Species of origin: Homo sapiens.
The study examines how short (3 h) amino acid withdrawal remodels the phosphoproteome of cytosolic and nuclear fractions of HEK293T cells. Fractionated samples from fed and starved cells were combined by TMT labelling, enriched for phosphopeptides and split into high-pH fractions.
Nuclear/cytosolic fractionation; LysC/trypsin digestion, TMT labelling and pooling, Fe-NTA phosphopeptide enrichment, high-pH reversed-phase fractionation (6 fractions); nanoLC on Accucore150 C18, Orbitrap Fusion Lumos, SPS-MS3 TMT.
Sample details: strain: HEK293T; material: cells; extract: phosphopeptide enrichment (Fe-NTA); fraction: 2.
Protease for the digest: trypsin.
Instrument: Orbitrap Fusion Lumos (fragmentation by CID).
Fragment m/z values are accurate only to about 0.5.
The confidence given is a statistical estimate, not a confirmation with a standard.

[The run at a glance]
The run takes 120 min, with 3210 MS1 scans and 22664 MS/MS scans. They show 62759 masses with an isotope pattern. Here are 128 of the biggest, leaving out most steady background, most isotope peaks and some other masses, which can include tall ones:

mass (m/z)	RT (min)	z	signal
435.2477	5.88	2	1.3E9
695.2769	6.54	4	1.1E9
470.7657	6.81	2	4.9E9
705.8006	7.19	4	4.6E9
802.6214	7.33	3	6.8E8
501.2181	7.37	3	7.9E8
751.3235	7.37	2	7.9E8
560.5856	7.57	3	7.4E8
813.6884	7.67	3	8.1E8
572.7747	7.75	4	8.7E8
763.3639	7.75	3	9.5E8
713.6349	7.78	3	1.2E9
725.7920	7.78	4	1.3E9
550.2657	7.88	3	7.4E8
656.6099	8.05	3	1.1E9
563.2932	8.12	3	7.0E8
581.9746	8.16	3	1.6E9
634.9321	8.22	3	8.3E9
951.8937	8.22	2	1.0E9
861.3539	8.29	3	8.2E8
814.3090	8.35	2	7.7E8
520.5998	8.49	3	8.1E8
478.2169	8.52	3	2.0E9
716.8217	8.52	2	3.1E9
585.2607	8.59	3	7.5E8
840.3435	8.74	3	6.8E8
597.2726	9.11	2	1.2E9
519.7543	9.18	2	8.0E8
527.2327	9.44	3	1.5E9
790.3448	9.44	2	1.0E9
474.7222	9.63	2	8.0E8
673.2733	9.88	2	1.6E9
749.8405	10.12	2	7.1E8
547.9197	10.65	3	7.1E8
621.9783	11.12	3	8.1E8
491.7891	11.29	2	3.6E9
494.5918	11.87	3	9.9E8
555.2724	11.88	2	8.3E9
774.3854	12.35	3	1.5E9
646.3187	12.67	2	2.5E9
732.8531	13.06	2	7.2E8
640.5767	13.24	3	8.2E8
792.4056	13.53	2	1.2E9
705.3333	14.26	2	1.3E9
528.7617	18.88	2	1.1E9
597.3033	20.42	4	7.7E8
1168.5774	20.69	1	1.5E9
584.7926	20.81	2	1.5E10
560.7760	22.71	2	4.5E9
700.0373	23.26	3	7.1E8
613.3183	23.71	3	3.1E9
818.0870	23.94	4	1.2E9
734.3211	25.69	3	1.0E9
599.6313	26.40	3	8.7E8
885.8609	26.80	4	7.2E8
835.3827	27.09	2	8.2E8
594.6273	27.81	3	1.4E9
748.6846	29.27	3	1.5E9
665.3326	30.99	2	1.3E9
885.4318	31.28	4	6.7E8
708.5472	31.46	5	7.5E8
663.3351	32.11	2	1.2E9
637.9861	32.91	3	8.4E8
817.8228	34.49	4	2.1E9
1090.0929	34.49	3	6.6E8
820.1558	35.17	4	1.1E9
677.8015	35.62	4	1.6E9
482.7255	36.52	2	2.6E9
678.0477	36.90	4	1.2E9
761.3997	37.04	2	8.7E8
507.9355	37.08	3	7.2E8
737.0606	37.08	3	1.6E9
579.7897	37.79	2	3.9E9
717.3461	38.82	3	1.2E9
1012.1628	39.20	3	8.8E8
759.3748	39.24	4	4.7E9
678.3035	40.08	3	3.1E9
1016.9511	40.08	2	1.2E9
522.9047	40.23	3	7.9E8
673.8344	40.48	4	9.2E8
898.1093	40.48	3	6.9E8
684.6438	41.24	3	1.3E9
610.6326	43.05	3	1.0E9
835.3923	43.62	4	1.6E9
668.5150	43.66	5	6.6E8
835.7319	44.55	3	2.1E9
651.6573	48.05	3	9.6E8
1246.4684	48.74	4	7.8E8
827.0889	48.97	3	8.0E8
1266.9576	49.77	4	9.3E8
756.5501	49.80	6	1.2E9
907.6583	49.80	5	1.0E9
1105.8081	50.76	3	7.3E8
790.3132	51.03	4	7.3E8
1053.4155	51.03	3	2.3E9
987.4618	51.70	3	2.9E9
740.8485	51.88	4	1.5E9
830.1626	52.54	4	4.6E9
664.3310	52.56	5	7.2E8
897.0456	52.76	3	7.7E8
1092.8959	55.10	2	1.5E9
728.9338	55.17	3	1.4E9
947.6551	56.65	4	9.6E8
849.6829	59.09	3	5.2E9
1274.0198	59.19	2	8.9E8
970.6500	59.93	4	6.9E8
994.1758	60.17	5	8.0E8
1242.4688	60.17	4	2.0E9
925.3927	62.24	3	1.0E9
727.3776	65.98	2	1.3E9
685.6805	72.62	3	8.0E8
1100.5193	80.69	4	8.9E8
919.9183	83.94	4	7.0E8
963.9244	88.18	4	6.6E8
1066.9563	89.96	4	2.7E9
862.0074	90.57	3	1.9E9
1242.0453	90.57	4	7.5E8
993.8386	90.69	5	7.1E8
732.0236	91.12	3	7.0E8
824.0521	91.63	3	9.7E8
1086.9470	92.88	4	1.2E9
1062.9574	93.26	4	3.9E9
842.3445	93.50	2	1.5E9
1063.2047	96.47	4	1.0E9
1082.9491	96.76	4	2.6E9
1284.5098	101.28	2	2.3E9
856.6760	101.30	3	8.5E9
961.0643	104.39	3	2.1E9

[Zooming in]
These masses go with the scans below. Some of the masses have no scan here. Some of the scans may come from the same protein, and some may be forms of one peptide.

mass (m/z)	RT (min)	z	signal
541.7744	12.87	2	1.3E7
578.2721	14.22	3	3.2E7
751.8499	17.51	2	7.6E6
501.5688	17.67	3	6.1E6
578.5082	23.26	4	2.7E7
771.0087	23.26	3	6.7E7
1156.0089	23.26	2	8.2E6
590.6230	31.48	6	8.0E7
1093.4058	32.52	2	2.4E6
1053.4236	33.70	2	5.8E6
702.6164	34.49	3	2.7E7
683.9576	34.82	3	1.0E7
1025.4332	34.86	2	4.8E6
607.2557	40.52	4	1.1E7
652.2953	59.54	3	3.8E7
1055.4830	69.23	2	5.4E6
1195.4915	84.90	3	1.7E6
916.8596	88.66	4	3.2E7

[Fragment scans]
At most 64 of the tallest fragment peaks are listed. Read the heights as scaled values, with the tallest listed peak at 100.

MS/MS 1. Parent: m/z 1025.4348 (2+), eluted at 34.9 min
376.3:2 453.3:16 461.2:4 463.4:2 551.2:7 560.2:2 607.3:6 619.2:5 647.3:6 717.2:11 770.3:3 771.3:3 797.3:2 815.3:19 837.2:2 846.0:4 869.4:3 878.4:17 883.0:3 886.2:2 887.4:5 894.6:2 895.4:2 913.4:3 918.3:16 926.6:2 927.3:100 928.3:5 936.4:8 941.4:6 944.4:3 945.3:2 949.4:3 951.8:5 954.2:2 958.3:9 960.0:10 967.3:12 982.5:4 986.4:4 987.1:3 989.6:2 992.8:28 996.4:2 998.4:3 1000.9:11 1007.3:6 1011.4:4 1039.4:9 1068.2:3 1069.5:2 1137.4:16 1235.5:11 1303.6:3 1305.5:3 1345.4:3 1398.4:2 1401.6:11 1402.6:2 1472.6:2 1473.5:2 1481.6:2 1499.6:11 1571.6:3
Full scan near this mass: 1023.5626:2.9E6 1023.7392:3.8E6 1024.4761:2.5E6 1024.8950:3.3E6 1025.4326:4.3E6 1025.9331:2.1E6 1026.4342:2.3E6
Annotated peaks:
  453.3 b3-H3PO4
  461.2 y4
  551.2 b3
  560.2 y5
  647.3 y6
  717.2 b5-H3PO4
  815.3 b5 or y8
  913.4 b7-H3PO4
  941.4 y10-H3PO4
  982.5 y9
  1011.4 b7
  1039.4 y10
  1137.4 b9-H3PO4
  1235.5 y12 or b9
  1305.5 b11-H3PO4
  1401.6 y14-H3PO4
  1472.6 b12-H2O
  1481.6 y14-H2O
  1499.6 y14
  1571.6 b13-H2O
Proposed peptides:
1) [TMT6plex]-GPS[Phospho]PS[Phospho]PVGS[Phospho]PASVAQSR (90%)
From: AT-rich interactive domain-containing protein 1A (ARID1A, O14497)

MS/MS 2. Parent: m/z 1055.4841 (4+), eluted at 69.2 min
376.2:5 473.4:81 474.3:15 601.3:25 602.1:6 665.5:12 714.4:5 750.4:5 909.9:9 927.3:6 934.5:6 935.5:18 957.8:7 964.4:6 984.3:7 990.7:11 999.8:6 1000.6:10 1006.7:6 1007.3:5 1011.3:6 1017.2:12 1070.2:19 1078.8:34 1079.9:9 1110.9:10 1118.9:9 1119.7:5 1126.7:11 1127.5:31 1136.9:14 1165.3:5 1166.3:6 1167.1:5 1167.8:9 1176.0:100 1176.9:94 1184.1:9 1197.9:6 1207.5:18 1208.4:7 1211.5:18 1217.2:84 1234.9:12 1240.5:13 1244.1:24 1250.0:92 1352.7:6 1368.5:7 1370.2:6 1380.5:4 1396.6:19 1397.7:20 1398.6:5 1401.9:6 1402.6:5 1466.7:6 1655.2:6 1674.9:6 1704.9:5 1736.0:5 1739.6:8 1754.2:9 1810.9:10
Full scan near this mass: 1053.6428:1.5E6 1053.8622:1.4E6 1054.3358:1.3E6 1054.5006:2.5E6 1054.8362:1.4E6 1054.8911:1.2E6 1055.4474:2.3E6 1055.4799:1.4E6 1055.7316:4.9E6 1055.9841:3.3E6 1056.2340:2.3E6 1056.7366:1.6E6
Annotated peaks:
  376.2 y1
  473.4 y2
  474.3 y2 isotope
  665.5 b9^2
  935.5 y16^2
  964.4 b14^2
  1070.2 b17-H3PO4^2
  1110.9 y19^2
  1118.9 b17^2
  1127.5 b18-H3PO4^2
  1176.0 b18^2
  1352.7 b23-H3PO4^2
  1396.6 y25-H3PO4^2
  1401.9 b23^2
  1674.9 y14
Proposed peptides:
1) [TMT6plex]-DLDENEVERPEEENAS[Phospho]ANPPSGIEDETAENGVPK[TMT6plex] (80%)
2) [TMT6plex]-DLDENEVERPEEENASANPPS[Phospho]GIEDETAENGVPK[TMT6plex] (5%)
From: Pre-mRNA 3'-end-processing factor FIP1 (FIP1L1, Q6UN15)

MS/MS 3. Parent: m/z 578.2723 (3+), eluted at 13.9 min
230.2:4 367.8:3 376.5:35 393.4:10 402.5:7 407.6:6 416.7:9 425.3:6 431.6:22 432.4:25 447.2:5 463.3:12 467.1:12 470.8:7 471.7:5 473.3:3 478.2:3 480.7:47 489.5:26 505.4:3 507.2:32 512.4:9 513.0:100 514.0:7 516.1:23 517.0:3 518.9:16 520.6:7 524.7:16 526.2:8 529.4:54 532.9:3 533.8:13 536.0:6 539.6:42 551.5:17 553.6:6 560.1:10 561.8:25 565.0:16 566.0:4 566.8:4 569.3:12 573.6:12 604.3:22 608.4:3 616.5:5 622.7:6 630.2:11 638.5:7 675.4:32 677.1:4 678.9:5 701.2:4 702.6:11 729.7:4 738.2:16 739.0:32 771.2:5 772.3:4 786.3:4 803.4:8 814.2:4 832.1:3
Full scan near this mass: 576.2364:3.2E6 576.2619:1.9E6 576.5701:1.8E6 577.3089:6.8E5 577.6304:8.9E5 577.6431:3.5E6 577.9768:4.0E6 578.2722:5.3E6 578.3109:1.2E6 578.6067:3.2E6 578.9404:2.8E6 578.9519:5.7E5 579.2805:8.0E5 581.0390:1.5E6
Annotated peaks:
  376.5 y1
  402.5 y5^2
  416.7 b6-H3PO4^2 or y9-H2O^3
  470.8 y6^2
  480.7 b7-H3PO4^2
  489.5 y2
  505.4 y7-H3PO4^2
  604.3 y3
  622.7 b9^2
  675.4 y4
  803.4 y5
Proposed peptides:
1) [TMT6plex]-S[Phospho]ASAS[Phospho]HQADIK[TMT6plex] (45%)
2) [TMT6plex]-S[Phospho]AS[Phospho]ASHQADIK[TMT6plex] (25%)
3) [TMT6plex]-SAS[Phospho]AS[Phospho]HQADIK[TMT6plex] (25%)
From: Delta(14)-sterol reductase LBR (LBR, Q14739)

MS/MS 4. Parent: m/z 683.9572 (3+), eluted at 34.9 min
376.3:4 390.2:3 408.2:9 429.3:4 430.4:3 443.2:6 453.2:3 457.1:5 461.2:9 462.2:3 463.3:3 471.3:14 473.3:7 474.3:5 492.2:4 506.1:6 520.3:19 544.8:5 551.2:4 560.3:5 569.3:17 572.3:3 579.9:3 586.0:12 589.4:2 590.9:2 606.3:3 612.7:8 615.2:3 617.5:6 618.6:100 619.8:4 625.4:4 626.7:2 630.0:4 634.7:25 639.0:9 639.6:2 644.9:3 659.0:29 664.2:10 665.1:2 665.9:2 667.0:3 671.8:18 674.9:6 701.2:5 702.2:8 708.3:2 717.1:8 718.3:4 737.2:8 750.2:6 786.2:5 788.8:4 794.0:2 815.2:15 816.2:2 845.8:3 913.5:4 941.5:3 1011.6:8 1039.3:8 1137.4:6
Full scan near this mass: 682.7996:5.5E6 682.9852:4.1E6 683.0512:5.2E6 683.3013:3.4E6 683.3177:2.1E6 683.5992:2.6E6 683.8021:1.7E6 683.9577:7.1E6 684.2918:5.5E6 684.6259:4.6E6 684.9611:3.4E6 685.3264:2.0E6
The same neutral mass as scan 1, in a different charge state and at about the same time. The peaks in common include that scan's b3, y4, y5 and y10.
Annotated peaks:
  390.2 y3
  408.2 y8^2
  453.2 b3-H3PO4
  461.2 y4
  462.2 y4 isotope
  471.3 y10-H3PO4^2
  520.3 y10^2
  551.2 b3
  560.3 y5
  569.3 b9-H3PO4^2 or y12-H3PO4^2
  618.6 b9^2 or y12^2
  717.1 b5-H3PO4
  750.2 y14^2
  815.2 b5
  816.2 b5 isotope
  845.8 b15-H3PO4^2
  1039.3 y10
  1137.4 b9-H3PO4
Proposed peptides:
1) [TMT6plex]-GPS[Phospho]PS[Phospho]PVGS[Phospho]PASVAQSR (85%)
From: AT-rich interactive domain-containing protein 1A (ARID1A, O14497)

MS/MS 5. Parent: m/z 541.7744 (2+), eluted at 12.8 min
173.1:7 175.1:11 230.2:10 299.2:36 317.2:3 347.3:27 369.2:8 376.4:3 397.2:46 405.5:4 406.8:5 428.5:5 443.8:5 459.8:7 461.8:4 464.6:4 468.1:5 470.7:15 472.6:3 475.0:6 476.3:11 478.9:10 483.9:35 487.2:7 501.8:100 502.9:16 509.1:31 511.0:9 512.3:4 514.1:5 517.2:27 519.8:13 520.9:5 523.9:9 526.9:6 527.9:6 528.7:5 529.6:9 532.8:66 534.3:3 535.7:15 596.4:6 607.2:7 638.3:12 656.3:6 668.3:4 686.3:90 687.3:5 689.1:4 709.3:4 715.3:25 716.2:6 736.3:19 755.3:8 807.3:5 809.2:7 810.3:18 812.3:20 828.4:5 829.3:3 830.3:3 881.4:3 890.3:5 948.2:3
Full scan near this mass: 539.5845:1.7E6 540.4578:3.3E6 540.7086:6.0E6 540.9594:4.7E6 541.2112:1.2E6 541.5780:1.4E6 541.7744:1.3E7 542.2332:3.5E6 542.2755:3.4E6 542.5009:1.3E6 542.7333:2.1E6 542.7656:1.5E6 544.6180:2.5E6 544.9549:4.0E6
Annotated peaks:
  175.1 y1
  347.3 y3
  369.2 a1
  397.2 b1
  476.3 y4
  532.8 p-H2O^2
  607.2 b3
  638.3 b4-H3PO4
  668.3 y6-H2O
  686.3 y6
  687.3 y6 isotope
  709.3 b5-H3PO4
  736.3 b4
  807.3 b5
  810.3 b6-H3PO4
Proposed peptides:
1) [TMT6plex]-S[Phospho]PLEATR (95%)
From: Zinc finger protein 592 (ZNF592, Q92610)

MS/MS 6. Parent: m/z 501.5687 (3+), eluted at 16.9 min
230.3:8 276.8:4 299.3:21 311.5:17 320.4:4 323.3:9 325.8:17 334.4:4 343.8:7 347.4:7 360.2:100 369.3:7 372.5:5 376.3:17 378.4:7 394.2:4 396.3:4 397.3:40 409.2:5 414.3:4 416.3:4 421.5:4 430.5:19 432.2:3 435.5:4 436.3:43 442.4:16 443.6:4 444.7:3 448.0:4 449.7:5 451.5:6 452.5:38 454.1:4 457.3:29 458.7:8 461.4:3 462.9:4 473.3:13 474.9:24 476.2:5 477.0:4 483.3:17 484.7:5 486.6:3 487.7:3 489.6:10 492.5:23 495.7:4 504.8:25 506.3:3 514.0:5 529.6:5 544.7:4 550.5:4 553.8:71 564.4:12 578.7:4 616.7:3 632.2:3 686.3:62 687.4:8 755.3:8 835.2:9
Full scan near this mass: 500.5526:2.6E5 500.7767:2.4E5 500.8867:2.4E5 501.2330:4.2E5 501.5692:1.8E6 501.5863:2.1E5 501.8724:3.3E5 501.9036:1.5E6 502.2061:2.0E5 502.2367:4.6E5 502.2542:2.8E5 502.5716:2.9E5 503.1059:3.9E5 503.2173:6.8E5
Annotated peaks:
  276.8 b3-H3PO4^2
  325.8 b3^2
  343.8 y6^2
  360.2 b4-H3PO4^2
  396.3 b2-H3PO4
  397.3 b1
  553.8 y9^2
  686.3 y6
  687.4 y6 isotope
Proposed peptides:
1) [TMT6plex]-S[Phospho]PRS[Phospho]PLEATR (95%)
From: Zinc finger protein 592 (ZNF592, Q92610)

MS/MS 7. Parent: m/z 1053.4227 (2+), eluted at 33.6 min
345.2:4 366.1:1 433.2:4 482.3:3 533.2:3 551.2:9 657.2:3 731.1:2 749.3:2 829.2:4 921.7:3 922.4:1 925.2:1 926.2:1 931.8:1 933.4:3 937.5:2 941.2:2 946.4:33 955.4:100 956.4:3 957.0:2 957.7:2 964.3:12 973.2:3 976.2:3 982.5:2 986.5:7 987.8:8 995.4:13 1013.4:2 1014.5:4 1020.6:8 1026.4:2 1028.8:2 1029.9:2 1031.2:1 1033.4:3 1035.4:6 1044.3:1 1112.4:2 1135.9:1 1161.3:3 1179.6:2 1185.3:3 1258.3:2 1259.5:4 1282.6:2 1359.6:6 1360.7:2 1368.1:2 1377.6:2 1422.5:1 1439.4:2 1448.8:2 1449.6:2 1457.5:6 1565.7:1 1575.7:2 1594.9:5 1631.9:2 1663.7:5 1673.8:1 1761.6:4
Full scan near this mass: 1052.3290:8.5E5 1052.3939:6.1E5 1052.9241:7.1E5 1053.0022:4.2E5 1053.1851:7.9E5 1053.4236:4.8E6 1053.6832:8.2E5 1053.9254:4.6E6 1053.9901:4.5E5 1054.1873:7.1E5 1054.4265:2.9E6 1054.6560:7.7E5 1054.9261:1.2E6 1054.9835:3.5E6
Annotated peaks:
  345.2 b1
  433.2 y3
  482.3 b2
  551.2 b3-H3PO4
  749.3 b5-H3PO4
  829.2 y6
  933.4 b7-H3PO4
  976.2 y7
  1013.4 b7-H2O
  1112.4 b8-H2O
  1161.3 y10-H3PO4
  1179.6 b9-H3PO4
  1359.6 y12-H3PO4
  1360.7 y12-H3PO4 isotope
  1457.5 y12
  1575.7 b12-H3PO4
  1663.7 y14-H3PO4
  1761.6 y14
Proposed peptides:
1) [TMT6plex]-DHS[Phospho]PTPSVFNS[Phospho]DEER (70%)
2) [TMT6plex]-DHS[Phospho]PT[Phospho]PSVFNSDEER (20%)
3) [TMT6plex]-DHS[Phospho]PTPS[Phospho]VFNSDEER (5%)
From: Pre-mRNA 3'-end-processing factor FIP1 (FIP1L1, Q6UN15)

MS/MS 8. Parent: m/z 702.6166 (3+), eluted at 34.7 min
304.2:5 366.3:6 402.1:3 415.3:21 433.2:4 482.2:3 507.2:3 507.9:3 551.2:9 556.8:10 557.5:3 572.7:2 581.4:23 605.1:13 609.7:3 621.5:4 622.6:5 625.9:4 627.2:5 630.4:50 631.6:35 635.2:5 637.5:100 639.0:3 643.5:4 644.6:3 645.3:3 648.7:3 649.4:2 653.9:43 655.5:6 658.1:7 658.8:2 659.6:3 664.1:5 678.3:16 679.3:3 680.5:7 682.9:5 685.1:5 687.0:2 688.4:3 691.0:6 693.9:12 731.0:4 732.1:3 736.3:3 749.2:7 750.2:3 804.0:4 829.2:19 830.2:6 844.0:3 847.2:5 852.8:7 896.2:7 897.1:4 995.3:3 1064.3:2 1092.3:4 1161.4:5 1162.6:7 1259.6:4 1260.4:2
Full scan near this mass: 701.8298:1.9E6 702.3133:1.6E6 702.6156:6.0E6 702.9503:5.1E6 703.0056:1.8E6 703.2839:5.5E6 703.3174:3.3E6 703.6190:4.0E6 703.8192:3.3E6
Annotated peaks:
  304.2 y2
  415.3 b5-H3PO4^2
  433.2 y3
  482.2 b2
  507.2 b7-H3PO4^2
  551.2 b3-H3PO4
  581.4 y10-H2O^2
  630.4 b9-H3PO4^2
  635.2 y5
  736.3 b10^2
  749.2 y6
  750.2 y6 isotope
  829.2 b5-H3PO4
  830.2 b5-H3PO4 isotope
  852.8 b13-H3PO4^2
  896.2 y7
  897.1 y7 isotope
  995.3 y8
  1259.6 b9-H3PO4
  1260.4 b9-H3PO4 isotope
Proposed peptides:
1) [TMT6plex]-DHS[Phospho]PT[Phospho]PSVFNSDEER (50%)
2) [TMT6plex]-DHS[Phospho]PTPS[Phospho]VFNSDEER (45%)
From: Pre-mRNA 3'-end-processing factor FIP1 (FIP1L1, Q6UN15)

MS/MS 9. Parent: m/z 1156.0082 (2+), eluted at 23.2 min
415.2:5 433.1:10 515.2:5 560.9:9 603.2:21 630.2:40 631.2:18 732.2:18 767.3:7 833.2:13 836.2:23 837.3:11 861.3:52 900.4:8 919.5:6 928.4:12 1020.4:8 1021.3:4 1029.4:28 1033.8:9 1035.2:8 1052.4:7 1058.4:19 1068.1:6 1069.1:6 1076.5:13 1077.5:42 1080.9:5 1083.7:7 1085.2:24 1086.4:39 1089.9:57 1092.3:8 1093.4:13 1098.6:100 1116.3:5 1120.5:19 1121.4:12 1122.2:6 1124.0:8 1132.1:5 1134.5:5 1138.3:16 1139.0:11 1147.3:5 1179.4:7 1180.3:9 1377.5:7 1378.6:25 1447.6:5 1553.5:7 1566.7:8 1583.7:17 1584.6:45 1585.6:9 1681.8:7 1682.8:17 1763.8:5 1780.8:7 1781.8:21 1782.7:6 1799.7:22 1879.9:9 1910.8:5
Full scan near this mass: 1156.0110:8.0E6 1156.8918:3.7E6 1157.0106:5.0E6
Annotated peaks:
  415.2 y3-H2O
  433.1 y3
  515.2 b2
  630.2 b3
  631.2 b3 isotope
  732.2 y6-NH3
  767.3 b4
  836.2 b5-H3PO4
  837.3 b5-H3PO4 isotope
  1179.4 y10
  1377.5 y12
  1583.7 y14-H3PO4
  1681.8 y14
  1763.8 b13
  1780.8 b14-H3PO4
Proposed peptides:
1) [TMT6plex]-ERDHS[Phospho]PTPSVFNSDEER (45%)
2) [TMT6plex]-ERDHSPTPS[Phospho]VFNSDEER (30%)
3) [TMT6plex]-ERDHSPTPSVFNS[Phospho]DEER (15%)
4) [TMT6plex]-ERDHSPT[Phospho]PSVFNSDEER (10%)
From: Pre-mRNA 3'-end-processing factor FIP1 (FIP1L1, Q6UN15)

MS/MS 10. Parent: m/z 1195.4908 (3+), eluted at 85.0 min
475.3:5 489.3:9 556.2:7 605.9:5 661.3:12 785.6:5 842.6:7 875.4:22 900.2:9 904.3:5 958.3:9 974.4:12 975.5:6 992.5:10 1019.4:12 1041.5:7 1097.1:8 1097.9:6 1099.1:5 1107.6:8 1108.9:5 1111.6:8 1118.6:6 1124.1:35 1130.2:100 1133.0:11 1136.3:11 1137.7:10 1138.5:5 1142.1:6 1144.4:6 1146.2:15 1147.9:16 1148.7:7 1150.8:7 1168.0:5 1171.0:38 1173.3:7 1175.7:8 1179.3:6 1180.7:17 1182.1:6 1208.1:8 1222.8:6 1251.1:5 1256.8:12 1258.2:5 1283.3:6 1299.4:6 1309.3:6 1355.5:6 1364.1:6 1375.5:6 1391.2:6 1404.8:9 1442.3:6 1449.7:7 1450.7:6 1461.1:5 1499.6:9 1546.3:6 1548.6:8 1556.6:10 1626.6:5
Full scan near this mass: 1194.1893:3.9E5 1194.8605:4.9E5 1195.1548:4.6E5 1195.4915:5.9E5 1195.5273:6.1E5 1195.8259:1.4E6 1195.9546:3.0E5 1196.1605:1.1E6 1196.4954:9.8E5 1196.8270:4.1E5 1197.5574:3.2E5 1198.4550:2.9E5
Annotated peaks:
  489.3 y2
  605.9 y9^2
  661.3 y4
  875.4 y6
  900.2 y14^2 or y22-H3PO4^3
  904.3 b6
  958.3 y15^2
  974.4 y7
  975.5 y7 isotope
  992.5 y16-H3PO4^2
  1019.4 b7
  1041.5 y16^2
  1111.6 y8
  1130.2 b17^2
  1256.8 b20-H3PO4^2
  1355.5 b21^2
  1442.3 b24-H3PO4^2
  1499.6 b25-H3PO4^2
  1548.6 b25^2
Proposed peptides:
1) [TMT6plex]-VTETEDDS[Phospho]DSDS[Phospho]DDDEDDVHVTIGDIK[TMT6plex] (55%)
2) [TMT6plex]-VTETEDDSDS[Phospho]DS[Phospho]DDDEDDVHVTIGDIK[TMT6plex] (40%)
From: Pre-mRNA 3'-end-processing factor FIP1 (FIP1L1, Q6UN15)

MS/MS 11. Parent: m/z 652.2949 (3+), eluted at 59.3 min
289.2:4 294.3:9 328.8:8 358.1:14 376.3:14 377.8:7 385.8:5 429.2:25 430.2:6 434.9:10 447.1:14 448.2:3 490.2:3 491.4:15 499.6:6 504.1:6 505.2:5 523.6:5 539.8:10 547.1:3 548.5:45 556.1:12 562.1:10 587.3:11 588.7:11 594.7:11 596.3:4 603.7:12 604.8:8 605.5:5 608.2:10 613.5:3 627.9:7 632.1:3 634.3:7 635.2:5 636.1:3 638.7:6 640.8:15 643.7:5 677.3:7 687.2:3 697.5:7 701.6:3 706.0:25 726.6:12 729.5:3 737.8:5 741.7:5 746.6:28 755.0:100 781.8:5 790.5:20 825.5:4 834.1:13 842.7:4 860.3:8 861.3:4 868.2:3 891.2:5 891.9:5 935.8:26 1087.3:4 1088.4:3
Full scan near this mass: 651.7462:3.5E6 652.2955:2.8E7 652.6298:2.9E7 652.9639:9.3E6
Annotated peaks:
  289.2 b2
  294.3 y3^2
  328.8 y4-H3PO4^2
  358.1 b3-H2O
  376.3 y1
  385.8 y5-H3PO4^2
  429.2 b4-H2O
  430.2 b4-H2O isotope
  434.9 y5^2
  447.1 b4
  448.2 b4 isotope
  490.2 y2
  491.4 y6^2
  504.1 b5
  548.5 y7^2
  556.1 y8-H3PO4^2
  587.3 y3
  613.5 y9-H3PO4^2
  706.0 y11-H3PO4^2
  726.6 y10^2
  755.0 y11^2
  790.5 y12^2 or b14^2
  834.1 y13^2
  860.3 b8
  861.3 b8 isotope
  1087.3 b10
  1088.4 b10 isotope
Proposed peptides:
1) [Acetyl]-MDSAGQDINLNS[Phospho]PNK[TMT6plex] (99%)
From: Tumor protein D54 (TPD52L2, O43399)

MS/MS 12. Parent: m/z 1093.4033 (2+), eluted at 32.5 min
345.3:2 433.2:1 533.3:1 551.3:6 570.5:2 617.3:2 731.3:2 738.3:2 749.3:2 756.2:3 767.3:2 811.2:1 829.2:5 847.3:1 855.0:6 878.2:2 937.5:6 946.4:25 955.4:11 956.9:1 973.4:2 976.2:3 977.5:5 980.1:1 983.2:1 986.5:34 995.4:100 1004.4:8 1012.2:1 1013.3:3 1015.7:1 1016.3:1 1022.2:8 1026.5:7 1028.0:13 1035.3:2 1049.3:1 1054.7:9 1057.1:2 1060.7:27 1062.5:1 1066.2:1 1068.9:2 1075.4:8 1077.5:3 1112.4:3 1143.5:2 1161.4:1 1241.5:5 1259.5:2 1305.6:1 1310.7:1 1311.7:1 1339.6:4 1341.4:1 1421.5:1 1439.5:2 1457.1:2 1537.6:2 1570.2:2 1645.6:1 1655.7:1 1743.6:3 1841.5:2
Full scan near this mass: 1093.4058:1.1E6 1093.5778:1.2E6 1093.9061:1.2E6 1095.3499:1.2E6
Annotated peaks:
  345.3 b1
  551.3 b3-H3PO4
  617.3 y5-H3PO4
  731.3 y6-H3PO4
  749.3 b5-H3PO4
  976.2 y7
  977.5 y8-H3PO4
  1013.3 b7-H3PO4
  1075.4 y8
  1112.4 b8-H3PO4
  1241.5 y10-H3PO4
  1259.5 b9-H3PO4
  1439.5 y12-H3PO4
  1655.7 b12-H3PO4
  1743.6 y14-H3PO4
Proposed peptides:
1) [TMT6plex]-DHS[Phospho]PTPS[Phospho]VFNS[Phospho]DEER (85%)
From: Pre-mRNA 3'-end-processing factor FIP1 (FIP1L1, Q6UN15)

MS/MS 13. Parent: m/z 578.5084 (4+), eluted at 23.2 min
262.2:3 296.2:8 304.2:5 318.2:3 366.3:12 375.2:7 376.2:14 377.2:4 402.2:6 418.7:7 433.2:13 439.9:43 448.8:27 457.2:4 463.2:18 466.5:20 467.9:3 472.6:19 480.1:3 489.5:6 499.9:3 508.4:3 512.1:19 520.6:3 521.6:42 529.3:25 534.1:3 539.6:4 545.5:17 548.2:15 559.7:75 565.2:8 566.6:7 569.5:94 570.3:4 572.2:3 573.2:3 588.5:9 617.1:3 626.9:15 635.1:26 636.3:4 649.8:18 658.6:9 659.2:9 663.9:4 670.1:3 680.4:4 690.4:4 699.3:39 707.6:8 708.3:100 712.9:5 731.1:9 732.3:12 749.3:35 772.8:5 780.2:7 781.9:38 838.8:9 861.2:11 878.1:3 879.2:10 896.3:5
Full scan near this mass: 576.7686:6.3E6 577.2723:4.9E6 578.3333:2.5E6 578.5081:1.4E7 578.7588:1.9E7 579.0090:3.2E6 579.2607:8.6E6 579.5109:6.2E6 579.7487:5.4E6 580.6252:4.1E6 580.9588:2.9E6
Annotated peaks:
  304.2 y2
  418.7 b5-H3PO4^2
  433.2 y3
  439.9 b9^3 or b10-H3PO4^3
  448.8 y7^2
  521.6 b11^3
  548.2 y4
  559.7 b12^3
  635.1 y5
  636.3 y5 isotope
  649.8 b9-H2O^2
  659.2 b10-H3PO4^2 or b9^2
  699.3 b10-H2O^2
  708.3 b10^2
  732.3 y6-NH3
  749.3 y6
  781.9 b11^2
  838.8 b12^2
  896.3 y7
Proposed peptides:
1) [TMT6plex]-ERDHS[Phospho]PTPSVFNSDEER (90%)
2) [TMT6plex]-ERDHSPT[Phospho]PSVFNSDEER (10%)
From: Pre-mRNA 3'-end-processing factor FIP1 (FIP1L1, Q6UN15)

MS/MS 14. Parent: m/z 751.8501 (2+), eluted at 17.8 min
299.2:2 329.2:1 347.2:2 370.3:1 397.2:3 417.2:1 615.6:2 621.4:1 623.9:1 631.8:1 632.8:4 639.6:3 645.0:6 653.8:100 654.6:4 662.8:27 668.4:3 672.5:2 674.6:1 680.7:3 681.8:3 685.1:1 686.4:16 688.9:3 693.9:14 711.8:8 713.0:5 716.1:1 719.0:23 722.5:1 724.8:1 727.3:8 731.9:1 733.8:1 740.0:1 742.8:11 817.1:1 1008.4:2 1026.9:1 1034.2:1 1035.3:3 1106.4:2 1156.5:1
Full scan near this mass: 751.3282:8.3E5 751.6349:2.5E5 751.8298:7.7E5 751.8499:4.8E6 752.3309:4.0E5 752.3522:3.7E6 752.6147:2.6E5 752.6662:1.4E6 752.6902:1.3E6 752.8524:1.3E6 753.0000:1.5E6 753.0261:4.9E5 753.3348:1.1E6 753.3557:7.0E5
Annotated peaks:
  397.2 b1
  668.4 y6-H2O
  686.4 y6
  719.0 b4-H3PO4
  742.8 p-H2O^2
  1008.4 y9-H3PO4
  1106.4 y9
Proposed peptides:
1) [TMT6plex]-S[Phospho]PRS[Phospho]PLEATR (90%)
From: Zinc finger protein 592 (ZNF592, Q92610)

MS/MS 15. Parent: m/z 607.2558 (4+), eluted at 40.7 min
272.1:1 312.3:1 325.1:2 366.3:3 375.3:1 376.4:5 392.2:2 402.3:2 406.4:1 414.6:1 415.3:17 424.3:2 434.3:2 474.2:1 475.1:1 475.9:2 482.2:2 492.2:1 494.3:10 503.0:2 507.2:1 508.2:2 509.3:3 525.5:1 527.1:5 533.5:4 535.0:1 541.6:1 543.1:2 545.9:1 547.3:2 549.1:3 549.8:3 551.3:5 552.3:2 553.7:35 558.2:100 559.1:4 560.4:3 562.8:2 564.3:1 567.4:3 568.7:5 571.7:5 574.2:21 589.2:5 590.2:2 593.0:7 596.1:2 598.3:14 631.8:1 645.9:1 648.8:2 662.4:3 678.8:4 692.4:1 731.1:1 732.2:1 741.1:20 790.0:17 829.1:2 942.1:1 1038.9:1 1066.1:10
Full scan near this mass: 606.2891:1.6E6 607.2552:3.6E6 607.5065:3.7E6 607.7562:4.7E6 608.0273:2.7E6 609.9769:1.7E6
Annotated peaks:
  415.3 b5-H2O^2
  494.3 y3
  527.1 y12^3
  551.3 b3-H3PO4
  552.3 b3-H3PO4 isotope
  741.1 y12-H3PO4^2 or y11^2
  790.0 y12^2
Proposed peptides:
1) [TMT6plex]-DHS[Phospho]PTPSVFNS[Phospho]DEERYR via the M+1 peak (35%)
2) [TMT6plex]-DHS[Phospho]PTPS[Phospho]VFNSDEERYR via the M+1 peak (30%)
3) [TMT6plex]-DHSPT[Phospho]PSVFNS[Phospho]DEERYR via the M+1 peak (10%)
4) [TMT6plex]-DHS[Phospho]PT[Phospho]PSVFNSDEERYR via the M+1 peak (5%)
From: Pre-mRNA 3'-end-processing factor FIP1 (FIP1L1, Q6UN15), if the peptide is right

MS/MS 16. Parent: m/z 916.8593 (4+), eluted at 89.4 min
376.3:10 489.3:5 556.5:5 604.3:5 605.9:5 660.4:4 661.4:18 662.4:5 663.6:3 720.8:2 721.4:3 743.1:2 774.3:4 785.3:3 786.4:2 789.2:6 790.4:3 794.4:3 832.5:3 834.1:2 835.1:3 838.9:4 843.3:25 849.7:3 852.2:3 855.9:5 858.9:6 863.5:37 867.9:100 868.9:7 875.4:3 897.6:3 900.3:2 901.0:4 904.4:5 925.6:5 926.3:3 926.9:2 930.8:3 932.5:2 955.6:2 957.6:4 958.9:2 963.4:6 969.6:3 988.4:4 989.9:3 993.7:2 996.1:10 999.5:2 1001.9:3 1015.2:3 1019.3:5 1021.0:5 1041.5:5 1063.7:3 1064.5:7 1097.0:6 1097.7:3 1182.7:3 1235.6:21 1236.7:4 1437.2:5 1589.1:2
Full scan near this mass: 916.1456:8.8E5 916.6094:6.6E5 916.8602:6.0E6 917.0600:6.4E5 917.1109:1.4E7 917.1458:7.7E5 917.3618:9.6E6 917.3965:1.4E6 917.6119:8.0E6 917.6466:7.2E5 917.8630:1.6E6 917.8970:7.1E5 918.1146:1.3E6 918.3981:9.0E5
Annotated peaks:
  376.3 y1
  489.3 y2
  604.3 y3
  660.4 b4
  661.4 y4
  662.4 y4 isotope
  774.3 y5
  843.3 y13^2
  875.4 y6
  904.4 b6
  1019.3 b7
  1041.5 y16^2
  1182.7 y18^2
Proposed peptides:
1) [TMT6plex]-VTETEDDS[Phospho]DS[Phospho]DS[Phospho]DDDEDDVHVTIGDIK[TMT6plex] (95%)
From: Pre-mRNA 3'-end-processing factor FIP1 (FIP1L1, Q6UN15)

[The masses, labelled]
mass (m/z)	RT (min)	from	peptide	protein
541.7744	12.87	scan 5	[TMT6plex]-S[Phospho]PLEATR	ZNF592
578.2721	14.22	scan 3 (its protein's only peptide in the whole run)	[TMT6plex]-S[Phospho]ASAS[Phospho]HQADIK[TMT6plex] (site uncertain)	LBR (rests on one peptide)
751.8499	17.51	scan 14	[TMT6plex]-S[Phospho]PRS[Phospho]PLEATR	ZNF592
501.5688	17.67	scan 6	[TMT6plex]-S[Phospho]PRS[Phospho]PLEATR	ZNF592
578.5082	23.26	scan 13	[TMT6plex]-ERDHS[Phospho]PTPSVFNSDEER (site uncertain)	FIP1L1
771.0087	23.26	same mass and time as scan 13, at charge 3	[TMT6plex]-ERDHS[Phospho]PTPSVFNSDEER (site uncertain)	FIP1L1
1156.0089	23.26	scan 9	[TMT6plex]-ERDHS[Phospho]PTPSVFNSDEER (site uncertain)	FIP1L1
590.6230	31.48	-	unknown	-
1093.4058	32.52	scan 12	[TMT6plex]-DHS[Phospho]PTPS[Phospho]VFNS[Phospho]DEER	FIP1L1
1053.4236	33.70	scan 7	[TMT6plex]-DHS[Phospho]PTPSVFNS[Phospho]DEER (site uncertain)	FIP1L1
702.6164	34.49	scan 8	[TMT6plex]-DHS[Phospho]PT[Phospho]PSVFNSDEER (site uncertain)	FIP1L1
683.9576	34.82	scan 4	[TMT6plex]-GPS[Phospho]PS[Phospho]PVGS[Phospho]PASVAQSR	ARID1A
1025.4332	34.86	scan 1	[TMT6plex]-GPS[Phospho]PS[Phospho]PVGS[Phospho]PASVAQSR	ARID1A
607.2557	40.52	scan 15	[TMT6plex]-DHS[Phospho]PTPSVFNS[Phospho]DEERYR via the M+1 peak (only a guess)	FIP1L1, if the peptide is right
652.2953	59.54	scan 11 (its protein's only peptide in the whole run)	[Acetyl]-MDSAGQDINLNS[Phospho]PNK[TMT6plex]	TPD52L2 (rests on one peptide)
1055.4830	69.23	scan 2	[TMT6plex]-DLDENEVERPEEENAS[Phospho]ANPPSGIEDETAENGVPK[TMT6plex] (site uncertain)	FIP1L1
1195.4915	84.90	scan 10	[TMT6plex]-VTETEDDS[Phospho]DSDS[Phospho]DDDEDDVHVTIGDIK[TMT6plex] (site uncertain)	FIP1L1
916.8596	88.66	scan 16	[TMT6plex]-VTETEDDS[Phospho]DS[Phospho]DS[Phospho]DDDEDDVHVTIGDIK[TMT6plex]	FIP1L1

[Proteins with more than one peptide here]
- Scans 2, 7, 8, 9, 10, 12, 13 and 16: 4 peptides of Pre-mRNA 3'-end-processing factor FIP1 (FIP1L1, Q6UN15). These scans cover residues 42-75, 78-104 and 488-504 of its 594 residues. Scan 15 may belong here too.
- Scans 5, 6 and 14: 2 peptides of Zinc finger protein 592 (ZNF592, Q92610). These scans cover residues 331-340 of its 1267 residues.